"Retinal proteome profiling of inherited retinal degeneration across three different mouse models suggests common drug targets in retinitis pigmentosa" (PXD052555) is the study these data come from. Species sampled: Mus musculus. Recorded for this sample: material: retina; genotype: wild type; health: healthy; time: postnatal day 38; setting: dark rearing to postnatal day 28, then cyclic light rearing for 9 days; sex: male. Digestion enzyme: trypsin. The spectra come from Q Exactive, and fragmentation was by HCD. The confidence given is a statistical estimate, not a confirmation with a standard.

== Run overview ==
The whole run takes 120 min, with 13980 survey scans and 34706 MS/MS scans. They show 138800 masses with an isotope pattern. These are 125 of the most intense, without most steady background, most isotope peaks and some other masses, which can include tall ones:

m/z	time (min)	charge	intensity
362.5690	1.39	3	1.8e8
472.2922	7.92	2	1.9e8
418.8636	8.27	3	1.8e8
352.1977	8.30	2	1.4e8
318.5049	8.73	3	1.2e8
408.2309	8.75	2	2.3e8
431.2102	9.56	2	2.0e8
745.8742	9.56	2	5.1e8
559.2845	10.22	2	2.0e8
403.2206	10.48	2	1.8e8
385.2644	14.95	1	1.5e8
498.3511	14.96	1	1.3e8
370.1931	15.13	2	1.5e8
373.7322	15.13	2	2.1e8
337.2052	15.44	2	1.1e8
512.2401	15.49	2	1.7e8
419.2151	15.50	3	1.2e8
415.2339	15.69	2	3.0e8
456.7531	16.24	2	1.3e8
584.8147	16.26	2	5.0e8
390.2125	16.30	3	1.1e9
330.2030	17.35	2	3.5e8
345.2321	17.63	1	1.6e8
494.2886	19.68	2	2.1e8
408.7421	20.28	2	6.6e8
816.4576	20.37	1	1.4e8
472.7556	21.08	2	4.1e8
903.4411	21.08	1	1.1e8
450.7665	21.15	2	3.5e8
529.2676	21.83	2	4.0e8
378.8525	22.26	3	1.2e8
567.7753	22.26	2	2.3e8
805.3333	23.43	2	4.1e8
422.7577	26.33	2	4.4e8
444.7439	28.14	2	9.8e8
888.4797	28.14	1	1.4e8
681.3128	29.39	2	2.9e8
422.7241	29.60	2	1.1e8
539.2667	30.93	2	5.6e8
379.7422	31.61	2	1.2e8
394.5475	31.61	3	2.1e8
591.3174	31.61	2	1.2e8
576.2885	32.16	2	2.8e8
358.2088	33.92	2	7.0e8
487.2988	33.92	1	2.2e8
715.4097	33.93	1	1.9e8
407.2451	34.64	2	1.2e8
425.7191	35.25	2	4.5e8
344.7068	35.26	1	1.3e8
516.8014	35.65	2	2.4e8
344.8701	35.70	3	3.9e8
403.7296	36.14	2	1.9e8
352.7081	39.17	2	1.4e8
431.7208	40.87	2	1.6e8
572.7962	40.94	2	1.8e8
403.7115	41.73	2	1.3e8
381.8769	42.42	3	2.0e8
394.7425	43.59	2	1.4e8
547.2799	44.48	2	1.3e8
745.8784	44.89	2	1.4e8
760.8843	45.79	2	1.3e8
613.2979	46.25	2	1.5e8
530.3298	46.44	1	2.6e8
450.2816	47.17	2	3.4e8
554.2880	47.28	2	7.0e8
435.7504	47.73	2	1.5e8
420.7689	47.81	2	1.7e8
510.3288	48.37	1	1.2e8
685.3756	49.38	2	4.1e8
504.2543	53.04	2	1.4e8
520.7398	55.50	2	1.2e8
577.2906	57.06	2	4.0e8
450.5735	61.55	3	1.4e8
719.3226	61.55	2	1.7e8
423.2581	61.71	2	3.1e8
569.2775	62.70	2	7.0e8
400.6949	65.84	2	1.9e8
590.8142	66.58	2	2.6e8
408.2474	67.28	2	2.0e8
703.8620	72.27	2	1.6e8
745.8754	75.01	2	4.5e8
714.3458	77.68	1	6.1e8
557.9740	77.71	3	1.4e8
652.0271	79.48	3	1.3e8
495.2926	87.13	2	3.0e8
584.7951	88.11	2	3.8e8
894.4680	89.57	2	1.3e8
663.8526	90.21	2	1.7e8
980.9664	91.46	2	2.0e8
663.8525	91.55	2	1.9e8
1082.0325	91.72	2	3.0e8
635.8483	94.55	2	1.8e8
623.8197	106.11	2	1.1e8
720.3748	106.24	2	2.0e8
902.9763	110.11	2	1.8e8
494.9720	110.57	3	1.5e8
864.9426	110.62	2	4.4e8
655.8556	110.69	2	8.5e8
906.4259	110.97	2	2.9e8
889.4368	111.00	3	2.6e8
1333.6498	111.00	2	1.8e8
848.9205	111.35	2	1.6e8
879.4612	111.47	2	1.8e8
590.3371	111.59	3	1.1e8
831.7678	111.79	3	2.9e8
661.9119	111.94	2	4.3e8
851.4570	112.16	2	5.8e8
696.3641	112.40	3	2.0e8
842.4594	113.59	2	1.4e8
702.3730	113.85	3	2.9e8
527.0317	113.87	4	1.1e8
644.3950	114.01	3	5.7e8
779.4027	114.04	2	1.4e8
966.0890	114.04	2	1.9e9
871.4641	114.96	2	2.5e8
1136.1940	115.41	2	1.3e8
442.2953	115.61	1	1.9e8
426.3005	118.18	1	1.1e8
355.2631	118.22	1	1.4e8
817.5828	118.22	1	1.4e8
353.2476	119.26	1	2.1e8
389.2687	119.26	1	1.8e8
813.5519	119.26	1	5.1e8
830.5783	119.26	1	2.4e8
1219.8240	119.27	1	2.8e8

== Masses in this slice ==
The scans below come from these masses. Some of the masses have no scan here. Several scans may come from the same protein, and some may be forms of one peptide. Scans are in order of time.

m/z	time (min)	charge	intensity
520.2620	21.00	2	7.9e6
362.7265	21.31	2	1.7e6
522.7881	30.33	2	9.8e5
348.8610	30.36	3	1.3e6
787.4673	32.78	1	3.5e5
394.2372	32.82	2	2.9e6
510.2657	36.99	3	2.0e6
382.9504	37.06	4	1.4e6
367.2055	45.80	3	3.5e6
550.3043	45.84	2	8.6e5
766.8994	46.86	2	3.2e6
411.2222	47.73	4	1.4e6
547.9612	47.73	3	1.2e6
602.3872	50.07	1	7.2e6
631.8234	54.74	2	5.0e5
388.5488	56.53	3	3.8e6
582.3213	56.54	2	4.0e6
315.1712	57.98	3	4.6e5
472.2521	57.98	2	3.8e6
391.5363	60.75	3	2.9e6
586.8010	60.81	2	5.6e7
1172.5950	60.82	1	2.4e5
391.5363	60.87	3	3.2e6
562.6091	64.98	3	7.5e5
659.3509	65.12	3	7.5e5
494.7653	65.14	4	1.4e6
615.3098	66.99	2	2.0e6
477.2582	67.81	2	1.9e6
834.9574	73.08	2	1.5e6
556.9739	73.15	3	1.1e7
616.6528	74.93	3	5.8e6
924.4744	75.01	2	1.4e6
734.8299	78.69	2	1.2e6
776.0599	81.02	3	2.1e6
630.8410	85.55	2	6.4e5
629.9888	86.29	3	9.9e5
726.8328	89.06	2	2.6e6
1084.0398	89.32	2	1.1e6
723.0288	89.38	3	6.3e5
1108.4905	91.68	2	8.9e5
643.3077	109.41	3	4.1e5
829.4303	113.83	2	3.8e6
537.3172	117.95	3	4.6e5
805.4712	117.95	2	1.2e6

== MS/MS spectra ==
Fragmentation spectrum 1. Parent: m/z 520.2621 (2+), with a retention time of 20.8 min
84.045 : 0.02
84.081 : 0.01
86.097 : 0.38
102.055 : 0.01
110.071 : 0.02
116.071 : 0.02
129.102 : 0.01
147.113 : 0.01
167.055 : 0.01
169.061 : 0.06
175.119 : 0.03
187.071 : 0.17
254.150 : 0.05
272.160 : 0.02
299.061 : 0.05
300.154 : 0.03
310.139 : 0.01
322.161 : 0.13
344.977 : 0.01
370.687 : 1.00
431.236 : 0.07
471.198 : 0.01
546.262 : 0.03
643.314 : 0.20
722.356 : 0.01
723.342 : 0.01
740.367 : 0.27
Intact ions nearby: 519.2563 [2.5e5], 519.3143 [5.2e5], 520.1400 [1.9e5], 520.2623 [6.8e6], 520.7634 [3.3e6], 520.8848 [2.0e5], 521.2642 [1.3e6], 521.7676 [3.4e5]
Interpretation: EGIPPDQQR, probability 0.99
Interpreted peaks:
175.119: y1
431.236: y3
546.262: y4
643.314: y5
322.161: y5++
740.367: y6
370.687: y6++
187.071: b2
300.154: b3
722.356: y6-H2O
723.342: y6-NH3
169.061: b2-H2O
102.055: a1
272.160: a3
310.139: int(PPD)
84.045: immonium E-H2O
86.097: immonium L/I

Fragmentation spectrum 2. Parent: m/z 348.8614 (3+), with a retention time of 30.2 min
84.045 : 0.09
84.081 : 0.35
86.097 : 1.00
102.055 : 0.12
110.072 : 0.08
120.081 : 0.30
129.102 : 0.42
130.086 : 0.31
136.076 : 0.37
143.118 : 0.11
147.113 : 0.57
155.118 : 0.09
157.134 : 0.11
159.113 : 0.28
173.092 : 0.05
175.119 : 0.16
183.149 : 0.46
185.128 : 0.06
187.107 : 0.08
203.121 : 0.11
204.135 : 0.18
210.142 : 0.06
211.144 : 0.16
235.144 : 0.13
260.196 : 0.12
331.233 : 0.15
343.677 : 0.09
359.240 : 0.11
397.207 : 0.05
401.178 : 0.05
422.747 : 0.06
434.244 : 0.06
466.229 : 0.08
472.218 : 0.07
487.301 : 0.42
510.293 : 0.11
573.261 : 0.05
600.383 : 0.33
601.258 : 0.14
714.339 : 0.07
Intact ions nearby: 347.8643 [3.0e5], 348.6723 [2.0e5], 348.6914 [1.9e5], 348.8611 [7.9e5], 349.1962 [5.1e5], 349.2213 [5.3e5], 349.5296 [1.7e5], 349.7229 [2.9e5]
Interpretation: AERDELAIK, probability 0.99
Interpreted peaks:
147.113: y1
260.196: y2
331.233: y3
422.747: y7++
472.218: b4
601.258: b5
714.339: b6
129.102: y1-H2O
130.086: y1-NH3
173.092: a2
573.261: a5
401.178: int(ERD)
84.045: immonium E-H2O
84.081: immonium K-NH3
86.097: immonium L/I
102.055: immonium E

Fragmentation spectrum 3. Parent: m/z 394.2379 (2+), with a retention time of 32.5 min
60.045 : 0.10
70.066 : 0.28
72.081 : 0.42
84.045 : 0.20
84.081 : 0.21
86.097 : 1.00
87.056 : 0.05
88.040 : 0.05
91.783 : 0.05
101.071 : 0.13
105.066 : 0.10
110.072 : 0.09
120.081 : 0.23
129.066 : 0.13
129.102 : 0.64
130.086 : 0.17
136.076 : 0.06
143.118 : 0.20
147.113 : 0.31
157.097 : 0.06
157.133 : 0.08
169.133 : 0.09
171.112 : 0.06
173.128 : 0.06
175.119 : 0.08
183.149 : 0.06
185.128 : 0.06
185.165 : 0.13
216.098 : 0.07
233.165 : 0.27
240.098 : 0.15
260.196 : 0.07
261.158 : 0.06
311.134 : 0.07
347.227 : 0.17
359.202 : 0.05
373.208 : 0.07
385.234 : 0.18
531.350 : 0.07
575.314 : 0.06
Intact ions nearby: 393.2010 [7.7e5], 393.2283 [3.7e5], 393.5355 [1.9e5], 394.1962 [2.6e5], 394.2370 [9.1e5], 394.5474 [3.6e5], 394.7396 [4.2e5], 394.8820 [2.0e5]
Interpretation: QQALSLK, probability 0.99
Interpreted peaks:
147.113: y1
260.196: y2
347.227: y3
531.350: y5
129.102: y1-H2O
130.086: y1-NH3
240.098: b2-NH3
311.134: b3-NH3
101.071: a1
385.234: precursor-H2O++
60.045: immonium S
84.045: immonium Q-NH3
84.081: immonium K-NH3
86.097: immonium L/I

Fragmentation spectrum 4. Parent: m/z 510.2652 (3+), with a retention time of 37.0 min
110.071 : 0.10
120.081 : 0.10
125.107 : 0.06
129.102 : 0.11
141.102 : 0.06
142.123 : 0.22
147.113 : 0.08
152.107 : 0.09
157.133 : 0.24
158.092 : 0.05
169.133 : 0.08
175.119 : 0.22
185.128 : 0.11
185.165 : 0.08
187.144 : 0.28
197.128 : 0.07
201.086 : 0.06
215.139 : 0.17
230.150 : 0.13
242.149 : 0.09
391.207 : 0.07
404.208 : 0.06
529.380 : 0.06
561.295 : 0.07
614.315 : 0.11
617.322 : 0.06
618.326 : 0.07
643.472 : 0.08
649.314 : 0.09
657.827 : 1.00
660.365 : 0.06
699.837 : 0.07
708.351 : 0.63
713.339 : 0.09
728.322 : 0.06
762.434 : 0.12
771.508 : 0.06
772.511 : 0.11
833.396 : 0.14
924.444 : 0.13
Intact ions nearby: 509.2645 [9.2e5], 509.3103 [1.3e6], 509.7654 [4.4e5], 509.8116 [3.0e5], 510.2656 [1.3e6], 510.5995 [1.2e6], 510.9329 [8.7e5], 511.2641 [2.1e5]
Interpretation: LTSFRPVAC(cam)ANHR, probability 0.99
Interpreted peaks:
175.119: y1
728.322: y6
924.444: y8
614.315: y10++
657.827: y11++
708.351: y12++
215.139: b2
158.092: y1-NH3
649.314: y11-NH3++
699.837: y12-NH3++
197.128: b2-H2O
187.144: a2
391.207: int(SFR)
110.071: immonium H
120.081: immonium F

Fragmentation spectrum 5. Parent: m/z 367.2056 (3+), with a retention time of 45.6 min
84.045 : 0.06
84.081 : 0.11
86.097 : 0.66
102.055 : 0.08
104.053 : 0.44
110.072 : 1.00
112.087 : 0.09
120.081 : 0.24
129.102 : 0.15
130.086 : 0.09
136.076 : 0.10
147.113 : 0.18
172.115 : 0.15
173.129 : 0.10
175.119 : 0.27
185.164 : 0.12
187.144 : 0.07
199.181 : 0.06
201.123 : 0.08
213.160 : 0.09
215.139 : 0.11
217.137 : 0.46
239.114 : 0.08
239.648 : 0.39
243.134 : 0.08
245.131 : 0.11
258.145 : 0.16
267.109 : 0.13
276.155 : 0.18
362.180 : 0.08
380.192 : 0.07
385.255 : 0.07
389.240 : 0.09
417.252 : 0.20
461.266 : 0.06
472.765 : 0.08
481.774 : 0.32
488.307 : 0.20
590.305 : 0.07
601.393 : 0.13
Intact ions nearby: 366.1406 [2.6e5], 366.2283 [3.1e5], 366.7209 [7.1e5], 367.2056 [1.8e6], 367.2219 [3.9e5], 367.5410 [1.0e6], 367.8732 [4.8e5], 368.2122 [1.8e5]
Interpretation: HELIEFRR, probability 0.99
Interpreted peaks:
175.119: y1
239.648: y3++
417.252: y6++
481.774: y7++
267.109: b2
380.192: b3
461.266: y3-NH3
590.305: y4-NH3
472.765: y7-H2O++
362.180: b3-H2O
239.114: a2
215.139: int(EL-CO)
243.134: int(EL)
84.045: immonium E-H2O
86.097: immonium L/I
102.055: immonium E
110.072: immonium H
112.087: immonium R-NH3
120.081: immonium F

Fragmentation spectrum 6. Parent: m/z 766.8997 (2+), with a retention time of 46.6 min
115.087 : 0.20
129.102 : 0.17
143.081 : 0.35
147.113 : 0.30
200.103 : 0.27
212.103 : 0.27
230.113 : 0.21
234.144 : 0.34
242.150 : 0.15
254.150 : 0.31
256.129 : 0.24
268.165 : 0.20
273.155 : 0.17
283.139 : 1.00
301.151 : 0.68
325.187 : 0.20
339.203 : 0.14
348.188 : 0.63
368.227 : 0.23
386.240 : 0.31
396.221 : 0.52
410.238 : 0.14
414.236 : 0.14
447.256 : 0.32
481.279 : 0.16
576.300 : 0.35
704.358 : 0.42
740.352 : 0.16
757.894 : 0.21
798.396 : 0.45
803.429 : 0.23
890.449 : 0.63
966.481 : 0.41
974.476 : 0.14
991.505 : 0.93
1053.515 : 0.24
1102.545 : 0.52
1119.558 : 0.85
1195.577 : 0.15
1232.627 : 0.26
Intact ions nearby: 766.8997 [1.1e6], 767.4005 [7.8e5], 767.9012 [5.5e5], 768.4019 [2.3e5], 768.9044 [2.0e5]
Interpretation: unassigned
Some peaks fit a peptide that may have been co-isolated: PGLAAASPAPPEAQEK/2 at m/z 767.40, with y1 147.113, b3 268.165, b4 339.203, b5 410.238, b6 481.279, y7 798.396, y10 1053.515

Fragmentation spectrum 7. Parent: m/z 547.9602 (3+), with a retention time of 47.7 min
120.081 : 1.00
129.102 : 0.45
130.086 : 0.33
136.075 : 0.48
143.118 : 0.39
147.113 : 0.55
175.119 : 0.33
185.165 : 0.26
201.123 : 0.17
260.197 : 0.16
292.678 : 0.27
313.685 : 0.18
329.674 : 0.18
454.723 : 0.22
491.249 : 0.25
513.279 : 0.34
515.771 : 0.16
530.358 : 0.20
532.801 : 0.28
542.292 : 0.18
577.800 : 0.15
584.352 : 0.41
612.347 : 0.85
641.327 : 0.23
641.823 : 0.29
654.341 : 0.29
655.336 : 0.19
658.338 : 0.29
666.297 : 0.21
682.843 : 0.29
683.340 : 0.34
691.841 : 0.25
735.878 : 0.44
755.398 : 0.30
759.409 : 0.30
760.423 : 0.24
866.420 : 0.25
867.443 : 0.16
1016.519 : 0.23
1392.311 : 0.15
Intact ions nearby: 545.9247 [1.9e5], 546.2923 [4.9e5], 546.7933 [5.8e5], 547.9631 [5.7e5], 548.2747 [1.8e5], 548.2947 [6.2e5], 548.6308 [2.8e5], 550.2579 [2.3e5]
Interpretation: LRENVFQEHQTLK, probability 0.99
Interpreted peaks:
147.113: y1
260.197: y2
313.685: y5++
755.398: y6
515.771: y8++
513.279: b4
612.347: b5
759.409: b6
1016.519: b8
641.327: b10++
691.841: b11++
129.102: y1-H2O
130.086: y1-NH3
682.843: b11-H2O++
683.340: b11-NH3++
584.352: a5
542.292: precursor-NH3+++
120.081: immonium F
641.823: b10++ iso1

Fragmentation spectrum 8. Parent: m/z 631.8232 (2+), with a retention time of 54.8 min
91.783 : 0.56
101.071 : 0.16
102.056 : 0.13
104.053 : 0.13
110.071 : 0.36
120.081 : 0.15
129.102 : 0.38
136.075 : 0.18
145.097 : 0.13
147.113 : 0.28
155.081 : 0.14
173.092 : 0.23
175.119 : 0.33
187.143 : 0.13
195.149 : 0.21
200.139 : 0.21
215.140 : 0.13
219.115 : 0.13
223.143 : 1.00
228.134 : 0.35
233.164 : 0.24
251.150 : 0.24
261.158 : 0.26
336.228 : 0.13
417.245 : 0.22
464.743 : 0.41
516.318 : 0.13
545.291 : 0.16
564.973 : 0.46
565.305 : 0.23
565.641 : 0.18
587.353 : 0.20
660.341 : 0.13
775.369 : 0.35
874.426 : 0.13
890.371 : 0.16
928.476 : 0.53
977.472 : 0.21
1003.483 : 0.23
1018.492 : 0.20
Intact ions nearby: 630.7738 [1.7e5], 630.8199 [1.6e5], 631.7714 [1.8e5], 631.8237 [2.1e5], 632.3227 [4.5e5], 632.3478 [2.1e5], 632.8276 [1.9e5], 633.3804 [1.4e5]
Interpretation: ATLDQM(ox)AVLER, probability 0.99
Interpreted peaks:
175.119: y1
417.245: y3
516.318: y4
587.353: y5
977.472: y8
173.092: b2
155.081: b2-H2O
145.097: a2
101.071: immonium Q
102.056: immonium E
104.053: immonium M

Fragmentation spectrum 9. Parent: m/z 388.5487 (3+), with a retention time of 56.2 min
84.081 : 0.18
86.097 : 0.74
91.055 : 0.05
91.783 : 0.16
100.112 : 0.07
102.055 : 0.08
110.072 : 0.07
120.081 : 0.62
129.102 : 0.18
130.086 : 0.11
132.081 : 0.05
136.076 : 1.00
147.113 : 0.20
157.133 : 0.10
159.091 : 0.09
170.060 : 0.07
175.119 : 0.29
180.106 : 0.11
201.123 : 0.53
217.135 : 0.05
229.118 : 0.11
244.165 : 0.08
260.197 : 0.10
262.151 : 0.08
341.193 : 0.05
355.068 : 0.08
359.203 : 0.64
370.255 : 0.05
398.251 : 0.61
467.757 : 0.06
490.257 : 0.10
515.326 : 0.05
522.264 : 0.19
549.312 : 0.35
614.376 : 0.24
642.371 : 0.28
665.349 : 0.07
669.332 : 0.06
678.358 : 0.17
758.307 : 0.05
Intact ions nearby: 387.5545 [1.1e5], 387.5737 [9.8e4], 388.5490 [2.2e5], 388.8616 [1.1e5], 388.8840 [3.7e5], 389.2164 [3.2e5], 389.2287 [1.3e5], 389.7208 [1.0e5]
Interpretation: RALGPFYPSR, probability 0.99
Interpreted peaks:
175.119: y1
262.151: y2
359.203: y3
180.106: y3++
522.264: y4
669.332: y5
398.251: b4
642.371: b6
341.193: y3-H2O
370.255: a4
614.376: a6
86.097: immonium L/I
120.081: immonium F
136.076: immonium Y

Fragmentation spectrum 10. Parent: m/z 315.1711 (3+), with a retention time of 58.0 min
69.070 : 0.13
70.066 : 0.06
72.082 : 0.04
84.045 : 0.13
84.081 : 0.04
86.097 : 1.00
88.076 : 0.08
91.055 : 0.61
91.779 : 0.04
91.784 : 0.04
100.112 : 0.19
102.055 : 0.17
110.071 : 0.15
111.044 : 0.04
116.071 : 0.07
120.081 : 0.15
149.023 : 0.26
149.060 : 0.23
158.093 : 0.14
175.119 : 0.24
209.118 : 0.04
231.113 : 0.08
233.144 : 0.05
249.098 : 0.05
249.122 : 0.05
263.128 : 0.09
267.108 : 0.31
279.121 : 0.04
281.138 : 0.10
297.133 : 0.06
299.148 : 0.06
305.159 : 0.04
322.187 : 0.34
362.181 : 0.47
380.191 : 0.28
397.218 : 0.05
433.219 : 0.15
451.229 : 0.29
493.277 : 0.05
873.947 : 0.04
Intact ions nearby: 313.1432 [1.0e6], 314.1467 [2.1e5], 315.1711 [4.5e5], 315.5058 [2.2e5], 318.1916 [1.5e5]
Relative to scan 5, this peptide measures about 156.10 Da lighter. Recurring here: scan 5's b2, b3 and y1.
Interpretation: HELIEFR, probability 0.99
Interpreted peaks:
175.119: y1
322.187: y2
451.229: y3
267.108: b2
380.191: b3
493.277: b4
158.093: y1-NH3
305.159: y2-NH3
433.219: y3-H2O
249.098: b2-H2O
362.181: b3-H2O
84.045: immonium E-H2O
86.097: immonium L/I
102.055: immonium E
110.071: immonium H
120.081: immonium F

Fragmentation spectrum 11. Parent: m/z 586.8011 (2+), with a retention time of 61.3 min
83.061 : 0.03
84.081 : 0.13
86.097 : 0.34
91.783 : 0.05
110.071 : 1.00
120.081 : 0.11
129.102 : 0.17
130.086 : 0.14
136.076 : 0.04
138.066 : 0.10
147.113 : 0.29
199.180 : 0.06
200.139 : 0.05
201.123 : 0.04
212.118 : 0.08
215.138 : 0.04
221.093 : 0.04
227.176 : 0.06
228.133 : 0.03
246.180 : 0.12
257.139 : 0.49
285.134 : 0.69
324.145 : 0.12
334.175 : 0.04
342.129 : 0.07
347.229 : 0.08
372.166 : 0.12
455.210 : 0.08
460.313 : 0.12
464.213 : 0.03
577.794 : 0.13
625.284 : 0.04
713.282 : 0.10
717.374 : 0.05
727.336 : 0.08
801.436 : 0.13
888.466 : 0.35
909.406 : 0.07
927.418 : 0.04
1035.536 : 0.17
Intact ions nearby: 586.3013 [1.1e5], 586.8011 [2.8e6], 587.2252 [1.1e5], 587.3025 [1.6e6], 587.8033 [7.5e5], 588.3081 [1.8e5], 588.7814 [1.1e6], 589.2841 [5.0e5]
Interpretation: HFSPEDLTVK, probability 0.99
Interpreted peaks:
147.113: y1
246.180: y2
347.229: y3
460.313: y4
801.436: y7
888.466: y8
1035.536: y9
285.134: b2
372.166: b3
713.282: b6
927.418: b8
464.213: b8++
129.102: y1-H2O
130.086: y1-NH3
909.406: b8-H2O
455.210: b8-H2O++
257.139: a2
577.794: precursor-H2O++
201.123: int(TV)
215.138: int(LT)
342.129: int(PED)
84.081: immonium K-NH3
86.097: immonium L/I
110.071: immonium H
120.081: immonium F

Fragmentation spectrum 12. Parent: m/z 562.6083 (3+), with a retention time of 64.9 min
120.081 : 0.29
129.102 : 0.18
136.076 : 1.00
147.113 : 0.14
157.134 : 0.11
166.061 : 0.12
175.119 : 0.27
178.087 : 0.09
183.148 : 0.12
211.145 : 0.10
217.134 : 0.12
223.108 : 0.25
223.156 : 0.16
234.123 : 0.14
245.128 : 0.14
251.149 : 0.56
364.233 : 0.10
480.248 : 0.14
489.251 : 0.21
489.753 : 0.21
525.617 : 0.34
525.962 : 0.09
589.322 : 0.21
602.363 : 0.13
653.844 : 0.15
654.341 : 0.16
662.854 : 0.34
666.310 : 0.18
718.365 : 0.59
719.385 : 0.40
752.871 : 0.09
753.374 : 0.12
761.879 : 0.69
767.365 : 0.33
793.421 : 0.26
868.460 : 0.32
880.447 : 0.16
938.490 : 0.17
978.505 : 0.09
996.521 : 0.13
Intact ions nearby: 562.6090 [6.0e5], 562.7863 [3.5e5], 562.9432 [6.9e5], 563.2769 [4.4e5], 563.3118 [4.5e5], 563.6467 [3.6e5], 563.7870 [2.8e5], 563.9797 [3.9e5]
Interpretation: YSEELRDPSSALYR, probability 0.90
Interpreted peaks:
175.119: y1
793.421: y7
589.322: y10++
653.844: y11++
718.365: y12++
761.879: y13++
752.871: y13-H2O++
666.310: b12-NH3++
223.108: a2
136.076: immonium Y
654.341: y11++ iso1
753.374: y13-H2O++ iso1
Further peaks fit a co-eluting peptide: LHISQLQHENSILR/3 at m/z 563.31, with b2 251.149, b3 364.233, y5 602.363, y7 868.460, y8 996.521

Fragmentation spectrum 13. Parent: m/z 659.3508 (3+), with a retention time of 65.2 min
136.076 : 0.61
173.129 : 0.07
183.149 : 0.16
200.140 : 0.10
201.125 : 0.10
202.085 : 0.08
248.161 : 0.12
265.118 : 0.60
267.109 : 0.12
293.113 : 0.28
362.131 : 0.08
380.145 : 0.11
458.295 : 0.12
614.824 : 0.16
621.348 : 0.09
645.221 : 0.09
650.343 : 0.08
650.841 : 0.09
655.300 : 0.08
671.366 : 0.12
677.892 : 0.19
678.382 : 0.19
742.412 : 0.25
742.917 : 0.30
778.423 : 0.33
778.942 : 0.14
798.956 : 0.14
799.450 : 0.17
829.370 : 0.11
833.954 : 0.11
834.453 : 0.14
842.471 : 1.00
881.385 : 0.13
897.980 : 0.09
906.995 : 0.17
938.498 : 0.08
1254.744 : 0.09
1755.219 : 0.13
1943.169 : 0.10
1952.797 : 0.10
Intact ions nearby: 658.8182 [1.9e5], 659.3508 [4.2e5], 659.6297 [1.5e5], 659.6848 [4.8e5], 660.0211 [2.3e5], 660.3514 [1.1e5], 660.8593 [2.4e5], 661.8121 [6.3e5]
Interpretation: YESLELC(cam)RPVLQQGRK, probability 0.90
Interpreted peaks:
621.348: y10++
677.892: y11++
742.412: y12++
798.956: y13++
842.471: y14++
906.995: y15++
293.113: b2
380.145: b3
833.954: y14-NH3++
897.980: y15-H2O++
362.131: b3-H2O
265.118: a2
173.129: int(SL-CO)
201.125: int(SL)
136.076: immonium Y
742.917: y12++ iso1
834.453: y14-NH3++ iso1

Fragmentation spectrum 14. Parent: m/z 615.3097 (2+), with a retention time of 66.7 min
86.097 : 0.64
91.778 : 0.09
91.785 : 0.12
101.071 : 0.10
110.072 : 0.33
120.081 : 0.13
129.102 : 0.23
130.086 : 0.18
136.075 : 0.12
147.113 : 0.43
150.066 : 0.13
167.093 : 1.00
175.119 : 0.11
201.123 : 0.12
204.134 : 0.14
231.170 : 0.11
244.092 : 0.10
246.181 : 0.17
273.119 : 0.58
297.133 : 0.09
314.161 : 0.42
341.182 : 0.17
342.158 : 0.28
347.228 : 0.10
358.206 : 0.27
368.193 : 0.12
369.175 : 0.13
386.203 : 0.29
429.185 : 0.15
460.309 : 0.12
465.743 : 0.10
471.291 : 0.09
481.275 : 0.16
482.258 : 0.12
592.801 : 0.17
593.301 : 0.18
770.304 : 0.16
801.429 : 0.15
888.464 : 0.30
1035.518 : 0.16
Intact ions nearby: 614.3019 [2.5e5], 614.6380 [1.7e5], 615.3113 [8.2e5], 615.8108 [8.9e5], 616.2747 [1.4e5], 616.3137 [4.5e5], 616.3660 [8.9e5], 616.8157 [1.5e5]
Compared with scan 11, this peptide measures about 57.02 Da heavier. Recurring here: that scan's y1, y2, y3, y4, y7, y8 and y9. Moved by the same mass: that scan's b2 to 342.158, b3 to 429.185, b6 to 770.304.
Interpretation: (cam)-HFSPEDLTVK, probability 0.55; else H(cam)FSPEDLTVK, probability 0.35
The fragments leave the site open.
Interpreted peaks, taking the likeliest candidate:
147.113: y1
246.181: y2
347.228: y3
460.309: y4
801.429: y7
888.464: y8
1035.518: y9
342.158: b2
429.185: b3
770.304: b6
129.102: y1-H2O
130.086: y1-NH3
167.093: a1
314.161: a2
201.123: int(TV)
86.097: immonium L/I
110.072: immonium H
120.081: immonium F

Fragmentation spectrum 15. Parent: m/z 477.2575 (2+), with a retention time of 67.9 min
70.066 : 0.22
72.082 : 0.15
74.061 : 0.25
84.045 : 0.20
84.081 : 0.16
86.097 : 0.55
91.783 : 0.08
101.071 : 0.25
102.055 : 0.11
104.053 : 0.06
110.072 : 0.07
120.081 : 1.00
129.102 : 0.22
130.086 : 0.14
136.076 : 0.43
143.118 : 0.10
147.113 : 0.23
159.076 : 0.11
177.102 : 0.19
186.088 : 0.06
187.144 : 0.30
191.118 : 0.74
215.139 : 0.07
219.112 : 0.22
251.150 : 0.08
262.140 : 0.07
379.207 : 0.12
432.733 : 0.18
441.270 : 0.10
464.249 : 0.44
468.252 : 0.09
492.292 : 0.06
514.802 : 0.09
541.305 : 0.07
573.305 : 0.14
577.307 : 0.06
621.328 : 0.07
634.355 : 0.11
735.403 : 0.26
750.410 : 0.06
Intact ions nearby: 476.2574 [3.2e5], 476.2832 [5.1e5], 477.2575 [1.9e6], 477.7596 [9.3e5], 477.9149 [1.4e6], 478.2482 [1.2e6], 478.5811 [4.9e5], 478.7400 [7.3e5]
Interpretation: AFTGLPGYK, probability 0.99
Interpreted peaks:
147.113: y1
464.249: y4
634.355: y6
735.403: y7
219.112: b2
129.102: y1-H2O
130.086: y1-NH3
432.733: y8-H2O++
191.118: a2
468.252: precursor-H2O++
159.076: int(TG)
70.066: immonium P
74.061: immonium T
84.081: immonium K-NH3
86.097: immonium L/I
120.081: immonium F
136.076: immonium Y

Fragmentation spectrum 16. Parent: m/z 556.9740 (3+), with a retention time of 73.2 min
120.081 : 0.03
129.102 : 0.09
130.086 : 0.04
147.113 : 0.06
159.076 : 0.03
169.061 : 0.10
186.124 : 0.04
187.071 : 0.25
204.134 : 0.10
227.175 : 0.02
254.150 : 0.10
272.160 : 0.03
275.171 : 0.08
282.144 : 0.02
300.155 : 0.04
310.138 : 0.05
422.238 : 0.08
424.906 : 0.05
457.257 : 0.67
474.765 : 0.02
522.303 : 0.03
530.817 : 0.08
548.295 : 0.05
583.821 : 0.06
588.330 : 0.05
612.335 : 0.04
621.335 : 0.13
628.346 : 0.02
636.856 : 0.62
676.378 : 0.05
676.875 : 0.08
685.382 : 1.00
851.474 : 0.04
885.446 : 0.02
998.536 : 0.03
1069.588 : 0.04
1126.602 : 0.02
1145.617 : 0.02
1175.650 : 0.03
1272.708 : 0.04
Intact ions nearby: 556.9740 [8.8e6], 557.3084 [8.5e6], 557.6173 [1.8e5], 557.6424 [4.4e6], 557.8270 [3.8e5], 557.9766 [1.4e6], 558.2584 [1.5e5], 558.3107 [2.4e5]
Compared with scan 1, the neutral mass is about 629.39 Da heavier. Recurring here: that scan's b2 and b3. Shifted by that mass, divided by the ion's charge: that scan's y4 to 1175.650 (y10 here), y5 to 1272.708 (y11 here), y5++ to 636.856 (y11++ here), y6++ to 685.382 (y12++ here).
Interpretation: EGIPPDQQRLIFAGK, probability 0.99
Interpreted peaks:
147.113: y1
204.134: y2
275.171: y3
422.238: y4
530.817: y9++
1175.650: y10
588.330: y10++
1272.708: y11
636.856: y11++
685.382: y12++
457.257: y12+++
187.071: b2
300.155: b3
129.102: y1-H2O
130.086: y1-NH3
186.124: y2-H2O
522.303: y9-NH3++
628.346: y11-NH3++
676.378: y12-H2O++
676.875: y12-NH3++
169.061: b2-H2O
282.144: b3-H2O
159.076: a2
272.160: a3
227.175: int(LI)
310.138: int(PPD)
120.081: immonium F

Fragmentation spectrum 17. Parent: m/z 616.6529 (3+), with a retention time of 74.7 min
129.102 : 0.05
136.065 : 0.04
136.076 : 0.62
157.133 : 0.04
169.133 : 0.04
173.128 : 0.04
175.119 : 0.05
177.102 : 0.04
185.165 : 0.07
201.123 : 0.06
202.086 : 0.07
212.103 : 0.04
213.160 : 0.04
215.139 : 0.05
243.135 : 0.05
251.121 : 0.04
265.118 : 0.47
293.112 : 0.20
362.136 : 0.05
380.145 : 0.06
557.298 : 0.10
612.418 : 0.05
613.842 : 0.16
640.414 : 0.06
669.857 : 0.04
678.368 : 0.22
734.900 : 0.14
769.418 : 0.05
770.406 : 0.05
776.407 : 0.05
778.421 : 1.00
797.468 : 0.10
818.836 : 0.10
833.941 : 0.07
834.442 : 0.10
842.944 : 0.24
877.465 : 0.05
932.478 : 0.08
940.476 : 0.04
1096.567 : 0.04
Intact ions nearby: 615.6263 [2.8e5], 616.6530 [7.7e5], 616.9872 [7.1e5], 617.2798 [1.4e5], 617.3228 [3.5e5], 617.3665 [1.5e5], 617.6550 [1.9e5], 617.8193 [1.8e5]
Against scan 13, the neutral mass is about 128.09 Da lighter. Recurring here: scan 13's b2 and b3. Shifted by that mass, divided by the ion's charge: scan 13's y10++ to 557.298 (y9++ here), y11++ to 613.842 (y10++ here), y12++ to 678.368 (y11++ here), y13++ to 734.900 (y12++ here), y14++ to 778.421 (y13++ here).
Interpretation: YESLELC(cam)RPVLQQGR, probability 0.99
Interpreted peaks:
175.119: y1
797.468: y7
557.298: y9++
613.842: y10++
678.368: y11++
734.900: y12++
778.421: y13++
842.944: y14++
293.112: b2
380.145: b3
1096.567: y9-NH3
669.857: y11-NH3++
769.418: y13-H2O++
833.941: y14-H2O++
834.442: y14-NH3++
362.136: b3-H2O
265.118: a2
173.128: int(SL-CO)
185.165: int(VL-CO)
201.123: int(SL)
213.160: int(VL)
215.139: int(LE-CO)
243.135: int(LE)
136.076: immonium Y

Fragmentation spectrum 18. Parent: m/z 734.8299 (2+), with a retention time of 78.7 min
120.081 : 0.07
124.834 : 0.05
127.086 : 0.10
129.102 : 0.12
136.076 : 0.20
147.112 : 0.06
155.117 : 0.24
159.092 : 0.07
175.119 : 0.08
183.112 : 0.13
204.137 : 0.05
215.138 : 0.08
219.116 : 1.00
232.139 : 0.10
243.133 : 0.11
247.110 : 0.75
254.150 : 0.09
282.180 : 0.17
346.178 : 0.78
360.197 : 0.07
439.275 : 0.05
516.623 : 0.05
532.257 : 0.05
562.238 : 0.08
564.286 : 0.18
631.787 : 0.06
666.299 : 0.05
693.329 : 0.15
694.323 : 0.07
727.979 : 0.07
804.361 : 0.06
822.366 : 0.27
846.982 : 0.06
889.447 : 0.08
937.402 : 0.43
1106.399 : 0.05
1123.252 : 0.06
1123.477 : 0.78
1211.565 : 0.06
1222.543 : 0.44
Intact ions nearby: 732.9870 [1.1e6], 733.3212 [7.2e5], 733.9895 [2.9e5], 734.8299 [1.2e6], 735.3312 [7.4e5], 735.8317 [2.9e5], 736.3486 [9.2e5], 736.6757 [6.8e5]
Interpretation: M(ox)VVWDEEGFQGR, probability 0.99
Interpreted peaks:
175.119: y1
232.139: y2
360.197: y3
564.286: y5
693.329: y6
822.366: y7
937.402: y8
1123.477: y9
562.238: y9++
1222.543: y10
247.110: b2
346.178: b3
532.257: b4
804.361: y7-H2O
183.112: b2-CH4SO
282.180: b3-CH4SO
219.116: a2
120.081: immonium F
159.092: immonium W

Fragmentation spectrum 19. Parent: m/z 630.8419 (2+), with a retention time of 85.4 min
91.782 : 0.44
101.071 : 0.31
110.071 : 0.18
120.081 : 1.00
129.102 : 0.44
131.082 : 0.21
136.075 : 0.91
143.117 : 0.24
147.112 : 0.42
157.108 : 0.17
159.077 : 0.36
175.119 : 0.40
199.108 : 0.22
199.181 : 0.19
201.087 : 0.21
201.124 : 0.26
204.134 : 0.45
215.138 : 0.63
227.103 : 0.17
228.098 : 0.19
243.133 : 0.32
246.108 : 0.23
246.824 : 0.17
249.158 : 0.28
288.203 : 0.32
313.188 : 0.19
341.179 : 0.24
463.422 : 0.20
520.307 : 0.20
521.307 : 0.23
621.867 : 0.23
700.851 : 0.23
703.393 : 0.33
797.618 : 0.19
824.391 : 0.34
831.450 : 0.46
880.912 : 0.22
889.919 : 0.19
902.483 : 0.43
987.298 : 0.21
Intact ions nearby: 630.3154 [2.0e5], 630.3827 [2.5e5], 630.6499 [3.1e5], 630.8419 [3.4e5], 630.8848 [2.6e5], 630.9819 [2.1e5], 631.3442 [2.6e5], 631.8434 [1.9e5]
Interpretation: SASLAQVNAMLR, probability 0.99
Interpreted peaks:
175.119: y1
288.203: y2
703.393: y6
831.450: y7
902.483: y8
159.077: b2
246.108: b3
157.108: y1-H2O
228.098: b3-H2O
341.179: b4-H2O
131.082: a2
313.188: int(LAQ)
101.071: immonium Q

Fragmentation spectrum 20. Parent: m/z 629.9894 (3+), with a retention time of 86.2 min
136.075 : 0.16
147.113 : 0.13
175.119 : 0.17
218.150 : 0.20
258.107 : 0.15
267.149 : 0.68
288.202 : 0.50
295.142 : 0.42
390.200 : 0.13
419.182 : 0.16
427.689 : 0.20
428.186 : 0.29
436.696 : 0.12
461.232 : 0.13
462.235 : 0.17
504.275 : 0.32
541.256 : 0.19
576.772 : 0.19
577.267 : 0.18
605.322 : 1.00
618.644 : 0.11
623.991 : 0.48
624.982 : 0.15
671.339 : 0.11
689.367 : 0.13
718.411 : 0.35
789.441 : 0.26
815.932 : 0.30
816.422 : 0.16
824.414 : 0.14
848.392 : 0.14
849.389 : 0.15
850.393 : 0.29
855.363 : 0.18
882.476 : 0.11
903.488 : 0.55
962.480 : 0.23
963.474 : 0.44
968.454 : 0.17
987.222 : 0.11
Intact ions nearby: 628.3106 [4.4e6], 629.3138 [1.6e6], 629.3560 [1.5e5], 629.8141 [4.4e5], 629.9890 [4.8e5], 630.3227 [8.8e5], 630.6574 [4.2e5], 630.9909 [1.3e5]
Interpretation: QEQDRNTLNALTSELR, probability 0.99
Interpreted peaks:
175.119: y1
288.202: y2
504.275: y4
605.322: y5
718.411: y6
789.441: y7
903.488: y8
815.932: y14++
258.107: b2
436.696: b7++
855.363: b7-NH3
427.689: b7-H2O++
428.186: b7-NH3++
541.256: b9-H2O++
576.772: b10-H2O++
577.267: b10-NH3++
623.991: precursor-H2O+++

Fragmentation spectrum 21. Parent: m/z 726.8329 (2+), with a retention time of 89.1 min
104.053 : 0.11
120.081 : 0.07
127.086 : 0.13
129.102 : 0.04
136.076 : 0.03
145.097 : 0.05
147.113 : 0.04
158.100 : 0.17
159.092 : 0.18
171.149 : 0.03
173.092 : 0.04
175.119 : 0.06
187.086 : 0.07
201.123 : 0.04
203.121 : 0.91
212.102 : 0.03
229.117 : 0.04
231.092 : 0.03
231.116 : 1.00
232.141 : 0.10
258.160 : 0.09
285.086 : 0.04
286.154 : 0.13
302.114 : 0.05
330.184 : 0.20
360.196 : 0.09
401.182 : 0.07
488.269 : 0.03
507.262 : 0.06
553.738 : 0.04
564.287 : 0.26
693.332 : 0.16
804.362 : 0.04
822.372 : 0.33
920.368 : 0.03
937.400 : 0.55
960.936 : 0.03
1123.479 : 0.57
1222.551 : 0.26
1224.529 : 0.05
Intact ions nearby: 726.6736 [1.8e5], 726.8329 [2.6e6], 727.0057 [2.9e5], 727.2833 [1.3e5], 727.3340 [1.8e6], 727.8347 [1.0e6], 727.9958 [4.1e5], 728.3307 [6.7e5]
Relative to scan 18, the neutral mass is about 15.99 Da lighter. Shared peaks include that scan's y2, y3, y5, y6, y7, y8, y9 and y10. Shifted by that mass: that scan's b2 to 231.116, b3 to 330.184.
Interpretation: MVVWDEEGFQGR, probability 0.99
Interpreted peaks:
175.119: y1
232.141: y2
360.196: y3
507.262: y4
564.287: y5
693.332: y6
822.372: y7
937.400: y8
1123.479: y9
1222.551: y10
231.116: b2
330.184: b3
804.362: y7-H2O
920.368: y8-NH3
203.121: a2
258.160: int(VW-CO)
286.154: int(VW)
302.114: int(WD)
401.182: int(VWD)
104.053: immonium M
120.081: immonium F
159.092: immonium W

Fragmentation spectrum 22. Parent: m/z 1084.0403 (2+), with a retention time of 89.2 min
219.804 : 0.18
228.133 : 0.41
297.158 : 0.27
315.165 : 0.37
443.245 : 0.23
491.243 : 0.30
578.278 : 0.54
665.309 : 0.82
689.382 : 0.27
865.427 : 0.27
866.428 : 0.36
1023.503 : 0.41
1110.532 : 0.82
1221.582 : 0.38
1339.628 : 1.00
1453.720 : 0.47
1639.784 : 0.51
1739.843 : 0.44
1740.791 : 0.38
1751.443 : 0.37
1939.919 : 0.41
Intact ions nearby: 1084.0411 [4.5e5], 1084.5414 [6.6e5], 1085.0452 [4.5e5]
Interpretation: VQSLTDALTQSSASLSSTQDK, probability 0.99
Interpreted peaks:
491.243: y4
578.278: y5
665.309: y6
865.427: y8
1023.503: y10
1110.532: y11
1339.628: y13
1739.843: y17
1939.919: y19
228.133: b2
315.165: b3
1221.582: y12-NH3
297.158: b3-H2O

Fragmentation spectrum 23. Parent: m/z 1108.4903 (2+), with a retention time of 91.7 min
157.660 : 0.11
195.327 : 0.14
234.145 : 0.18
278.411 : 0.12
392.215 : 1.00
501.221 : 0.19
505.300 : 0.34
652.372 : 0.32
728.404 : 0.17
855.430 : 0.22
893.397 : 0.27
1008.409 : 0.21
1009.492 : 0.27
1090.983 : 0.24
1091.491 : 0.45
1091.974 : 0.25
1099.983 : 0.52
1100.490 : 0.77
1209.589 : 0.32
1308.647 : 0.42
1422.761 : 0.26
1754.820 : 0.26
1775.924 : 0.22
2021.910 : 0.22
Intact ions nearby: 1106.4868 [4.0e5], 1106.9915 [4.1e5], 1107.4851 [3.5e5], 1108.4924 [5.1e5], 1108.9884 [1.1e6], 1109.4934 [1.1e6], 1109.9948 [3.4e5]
Interpretation: no confident match

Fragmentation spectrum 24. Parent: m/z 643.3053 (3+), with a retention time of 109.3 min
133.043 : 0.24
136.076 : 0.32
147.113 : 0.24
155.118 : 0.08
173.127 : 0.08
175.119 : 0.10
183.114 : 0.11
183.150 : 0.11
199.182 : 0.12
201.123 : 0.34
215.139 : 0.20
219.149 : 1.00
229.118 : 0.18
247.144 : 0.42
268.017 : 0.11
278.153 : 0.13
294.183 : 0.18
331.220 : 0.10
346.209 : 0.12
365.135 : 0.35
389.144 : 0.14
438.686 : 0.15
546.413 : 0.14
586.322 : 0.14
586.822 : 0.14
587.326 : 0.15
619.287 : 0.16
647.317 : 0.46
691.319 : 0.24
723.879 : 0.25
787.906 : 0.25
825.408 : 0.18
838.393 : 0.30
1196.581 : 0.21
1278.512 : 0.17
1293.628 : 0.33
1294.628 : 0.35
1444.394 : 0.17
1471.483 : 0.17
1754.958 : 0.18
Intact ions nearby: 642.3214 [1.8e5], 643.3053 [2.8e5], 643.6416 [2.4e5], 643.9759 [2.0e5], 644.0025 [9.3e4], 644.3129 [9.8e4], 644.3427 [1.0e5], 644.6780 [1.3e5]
Interpretation: FVVEC(cam)PSGTLFMHEFK, probability 0.99
Interpreted peaks:
147.113: y1
294.183: y2
691.319: y5
838.393: y6
1196.581: y10
1293.628: y11
647.317: y11++
247.144: b2
346.209: b3
219.149: a2
133.043: immonium C(cam)
1294.628: y11 iso1

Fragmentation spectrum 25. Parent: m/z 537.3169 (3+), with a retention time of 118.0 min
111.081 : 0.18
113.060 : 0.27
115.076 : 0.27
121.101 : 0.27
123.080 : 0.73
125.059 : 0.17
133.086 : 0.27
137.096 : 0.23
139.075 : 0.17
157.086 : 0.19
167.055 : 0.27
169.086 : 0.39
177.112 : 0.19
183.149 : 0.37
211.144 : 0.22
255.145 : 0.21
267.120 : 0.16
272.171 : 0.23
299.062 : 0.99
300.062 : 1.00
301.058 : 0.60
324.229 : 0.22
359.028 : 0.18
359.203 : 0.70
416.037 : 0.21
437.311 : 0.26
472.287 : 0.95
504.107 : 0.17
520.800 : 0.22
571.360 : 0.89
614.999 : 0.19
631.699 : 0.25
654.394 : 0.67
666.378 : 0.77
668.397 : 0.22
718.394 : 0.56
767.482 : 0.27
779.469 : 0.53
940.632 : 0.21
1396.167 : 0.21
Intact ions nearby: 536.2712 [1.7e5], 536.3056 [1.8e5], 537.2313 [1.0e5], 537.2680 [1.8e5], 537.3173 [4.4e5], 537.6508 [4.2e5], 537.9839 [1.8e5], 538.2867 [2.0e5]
Interpretation: PLLLNDLLM(ox)VLSPR, probability 0.99
Interpreted peaks:
272.171: y2
359.203: y3
472.287: y4
571.360: y5
718.394: y6
211.144: b2
324.229: b3
437.311: b4
666.378: b6
779.469: b7
255.145: y2-NH3
654.394: y6-CH4SO
767.482: y7-CH4SO
183.149: a2

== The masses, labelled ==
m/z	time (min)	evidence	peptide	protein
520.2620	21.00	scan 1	EGIPPDQQR	Rps27a (or a close relative)
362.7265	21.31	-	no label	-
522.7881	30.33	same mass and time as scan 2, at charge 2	AERDELAIK	Crocc
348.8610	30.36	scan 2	AERDELAIK	Crocc
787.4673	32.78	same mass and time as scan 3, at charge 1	QQALSLK	Crocc (or a close relative)
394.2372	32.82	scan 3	QQALSLK	Crocc (or a close relative)
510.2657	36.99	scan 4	LTSFRPVAC(cam)ANHR	Cryba4
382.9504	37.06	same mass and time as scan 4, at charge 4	LTSFRPVAC(cam)ANHR	Cryba4
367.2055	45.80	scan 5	HELIEFRR	Cltc
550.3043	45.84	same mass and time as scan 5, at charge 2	HELIEFRR	Cltc
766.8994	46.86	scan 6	no label	-
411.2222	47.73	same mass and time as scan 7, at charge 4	LRENVFQEHQTLK	Cttn
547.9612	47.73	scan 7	LRENVFQEHQTLK	Cttn
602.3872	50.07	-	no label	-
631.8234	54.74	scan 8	ATLDQM(ox)AVLER	Crocc
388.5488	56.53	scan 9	RALGPFYPSR	Cryaa
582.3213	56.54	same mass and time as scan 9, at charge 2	RALGPFYPSR	Cryaa
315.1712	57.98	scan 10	HELIEFR	Cltc
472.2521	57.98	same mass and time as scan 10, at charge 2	HELIEFR	Cltc
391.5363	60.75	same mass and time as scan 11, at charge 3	HFSPEDLTVK	Cryaa
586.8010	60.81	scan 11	HFSPEDLTVK	Cryaa
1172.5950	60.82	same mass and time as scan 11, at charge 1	HFSPEDLTVK	Cryaa
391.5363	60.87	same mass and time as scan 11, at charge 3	HFSPEDLTVK	Cryaa
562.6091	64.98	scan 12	YSEELRDPSSALYR	Impg2
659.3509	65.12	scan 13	YESLELC(cam)RPVLQQGRK	Cltc
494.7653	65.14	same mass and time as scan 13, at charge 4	YESLELC(cam)RPVLQQGRK	Cltc
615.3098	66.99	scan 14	(cam)-HFSPEDLTVK (site uncertain)	Cryaa
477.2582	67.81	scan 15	AFTGLPGYK	Impg2
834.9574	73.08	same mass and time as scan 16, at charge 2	EGIPPDQQRLIFAGK	Rps27a (or a close relative)
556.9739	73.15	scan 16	EGIPPDQQRLIFAGK	Rps27a (or a close relative)
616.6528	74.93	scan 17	YESLELC(cam)RPVLQQGR	Cltc
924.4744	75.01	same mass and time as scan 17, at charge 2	YESLELC(cam)RPVLQQGR	Cltc
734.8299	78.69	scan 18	M(ox)VVWDEEGFQGR	Cryba4
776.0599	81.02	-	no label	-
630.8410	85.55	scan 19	SASLAQVNAMLR	Crocc
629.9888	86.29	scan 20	QEQDRNTLNALTSELR	Crocc
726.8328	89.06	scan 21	MVVWDEEGFQGR	Cryba4
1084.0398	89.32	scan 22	VQSLTDALTQSSASLSSTQDK	Crocc
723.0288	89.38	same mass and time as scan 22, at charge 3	VQSLTDALTQSSASLSSTQDK	Crocc
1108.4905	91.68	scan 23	no label	-
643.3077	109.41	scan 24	FVVEC(cam)PSGTLFMHEFK	Guca1b
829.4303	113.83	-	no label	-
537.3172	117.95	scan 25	PLLLNDLLM(ox)VLSPR	Cltc
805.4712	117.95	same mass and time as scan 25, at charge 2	PLLLNDLLM(ox)VLSPR	Cltc

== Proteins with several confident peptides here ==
- Scans 1 and 16: 2 peptides of Ubiquitin-ribosomal protein eS31 fusion protein (Rps27a, P62983). These scans cover residues 34-48 of its 156 residues. Each could also come from a close relative.
- Scans 2, 3, 8, 19, 20 and 22: 6 peptides of Rootletin (Crocc, Q8CJ40). These scans cover residues 104-112, 231-242, 1062-1068, 1104-1119, 1590-1600 and 1721-1741 of its 2009 residues. 1 of the peptides could also come from a close relative.
- Scans 4, 18 and 21: 2 peptides of Beta-crystallin A4 (Cryba4, Q9JJV0). These scans cover residues 14-25 and 91-103 of its 196 residues.
- Scans 5, 10, 13, 17 and 25: 5 peptides of Clathrin heavy chain 1 (Cltc, Q68FD5). These scans cover residues 430-445, 1416-1429 and 1502-1509 of its 1675 residues.
- Scans 9, 11 and 14: 2 peptides of Alpha-crystallin A chain (Cryaa, P24622). These scans cover residues 12-21 and 102-111 of its 196 residues.
- Scans 12 and 15: 2 peptides of Interphotoreceptor matrix proteoglycan 2 (Impg2, Q80XH2). These scans cover residues 250-263 and 276-284 of its 1243 residues.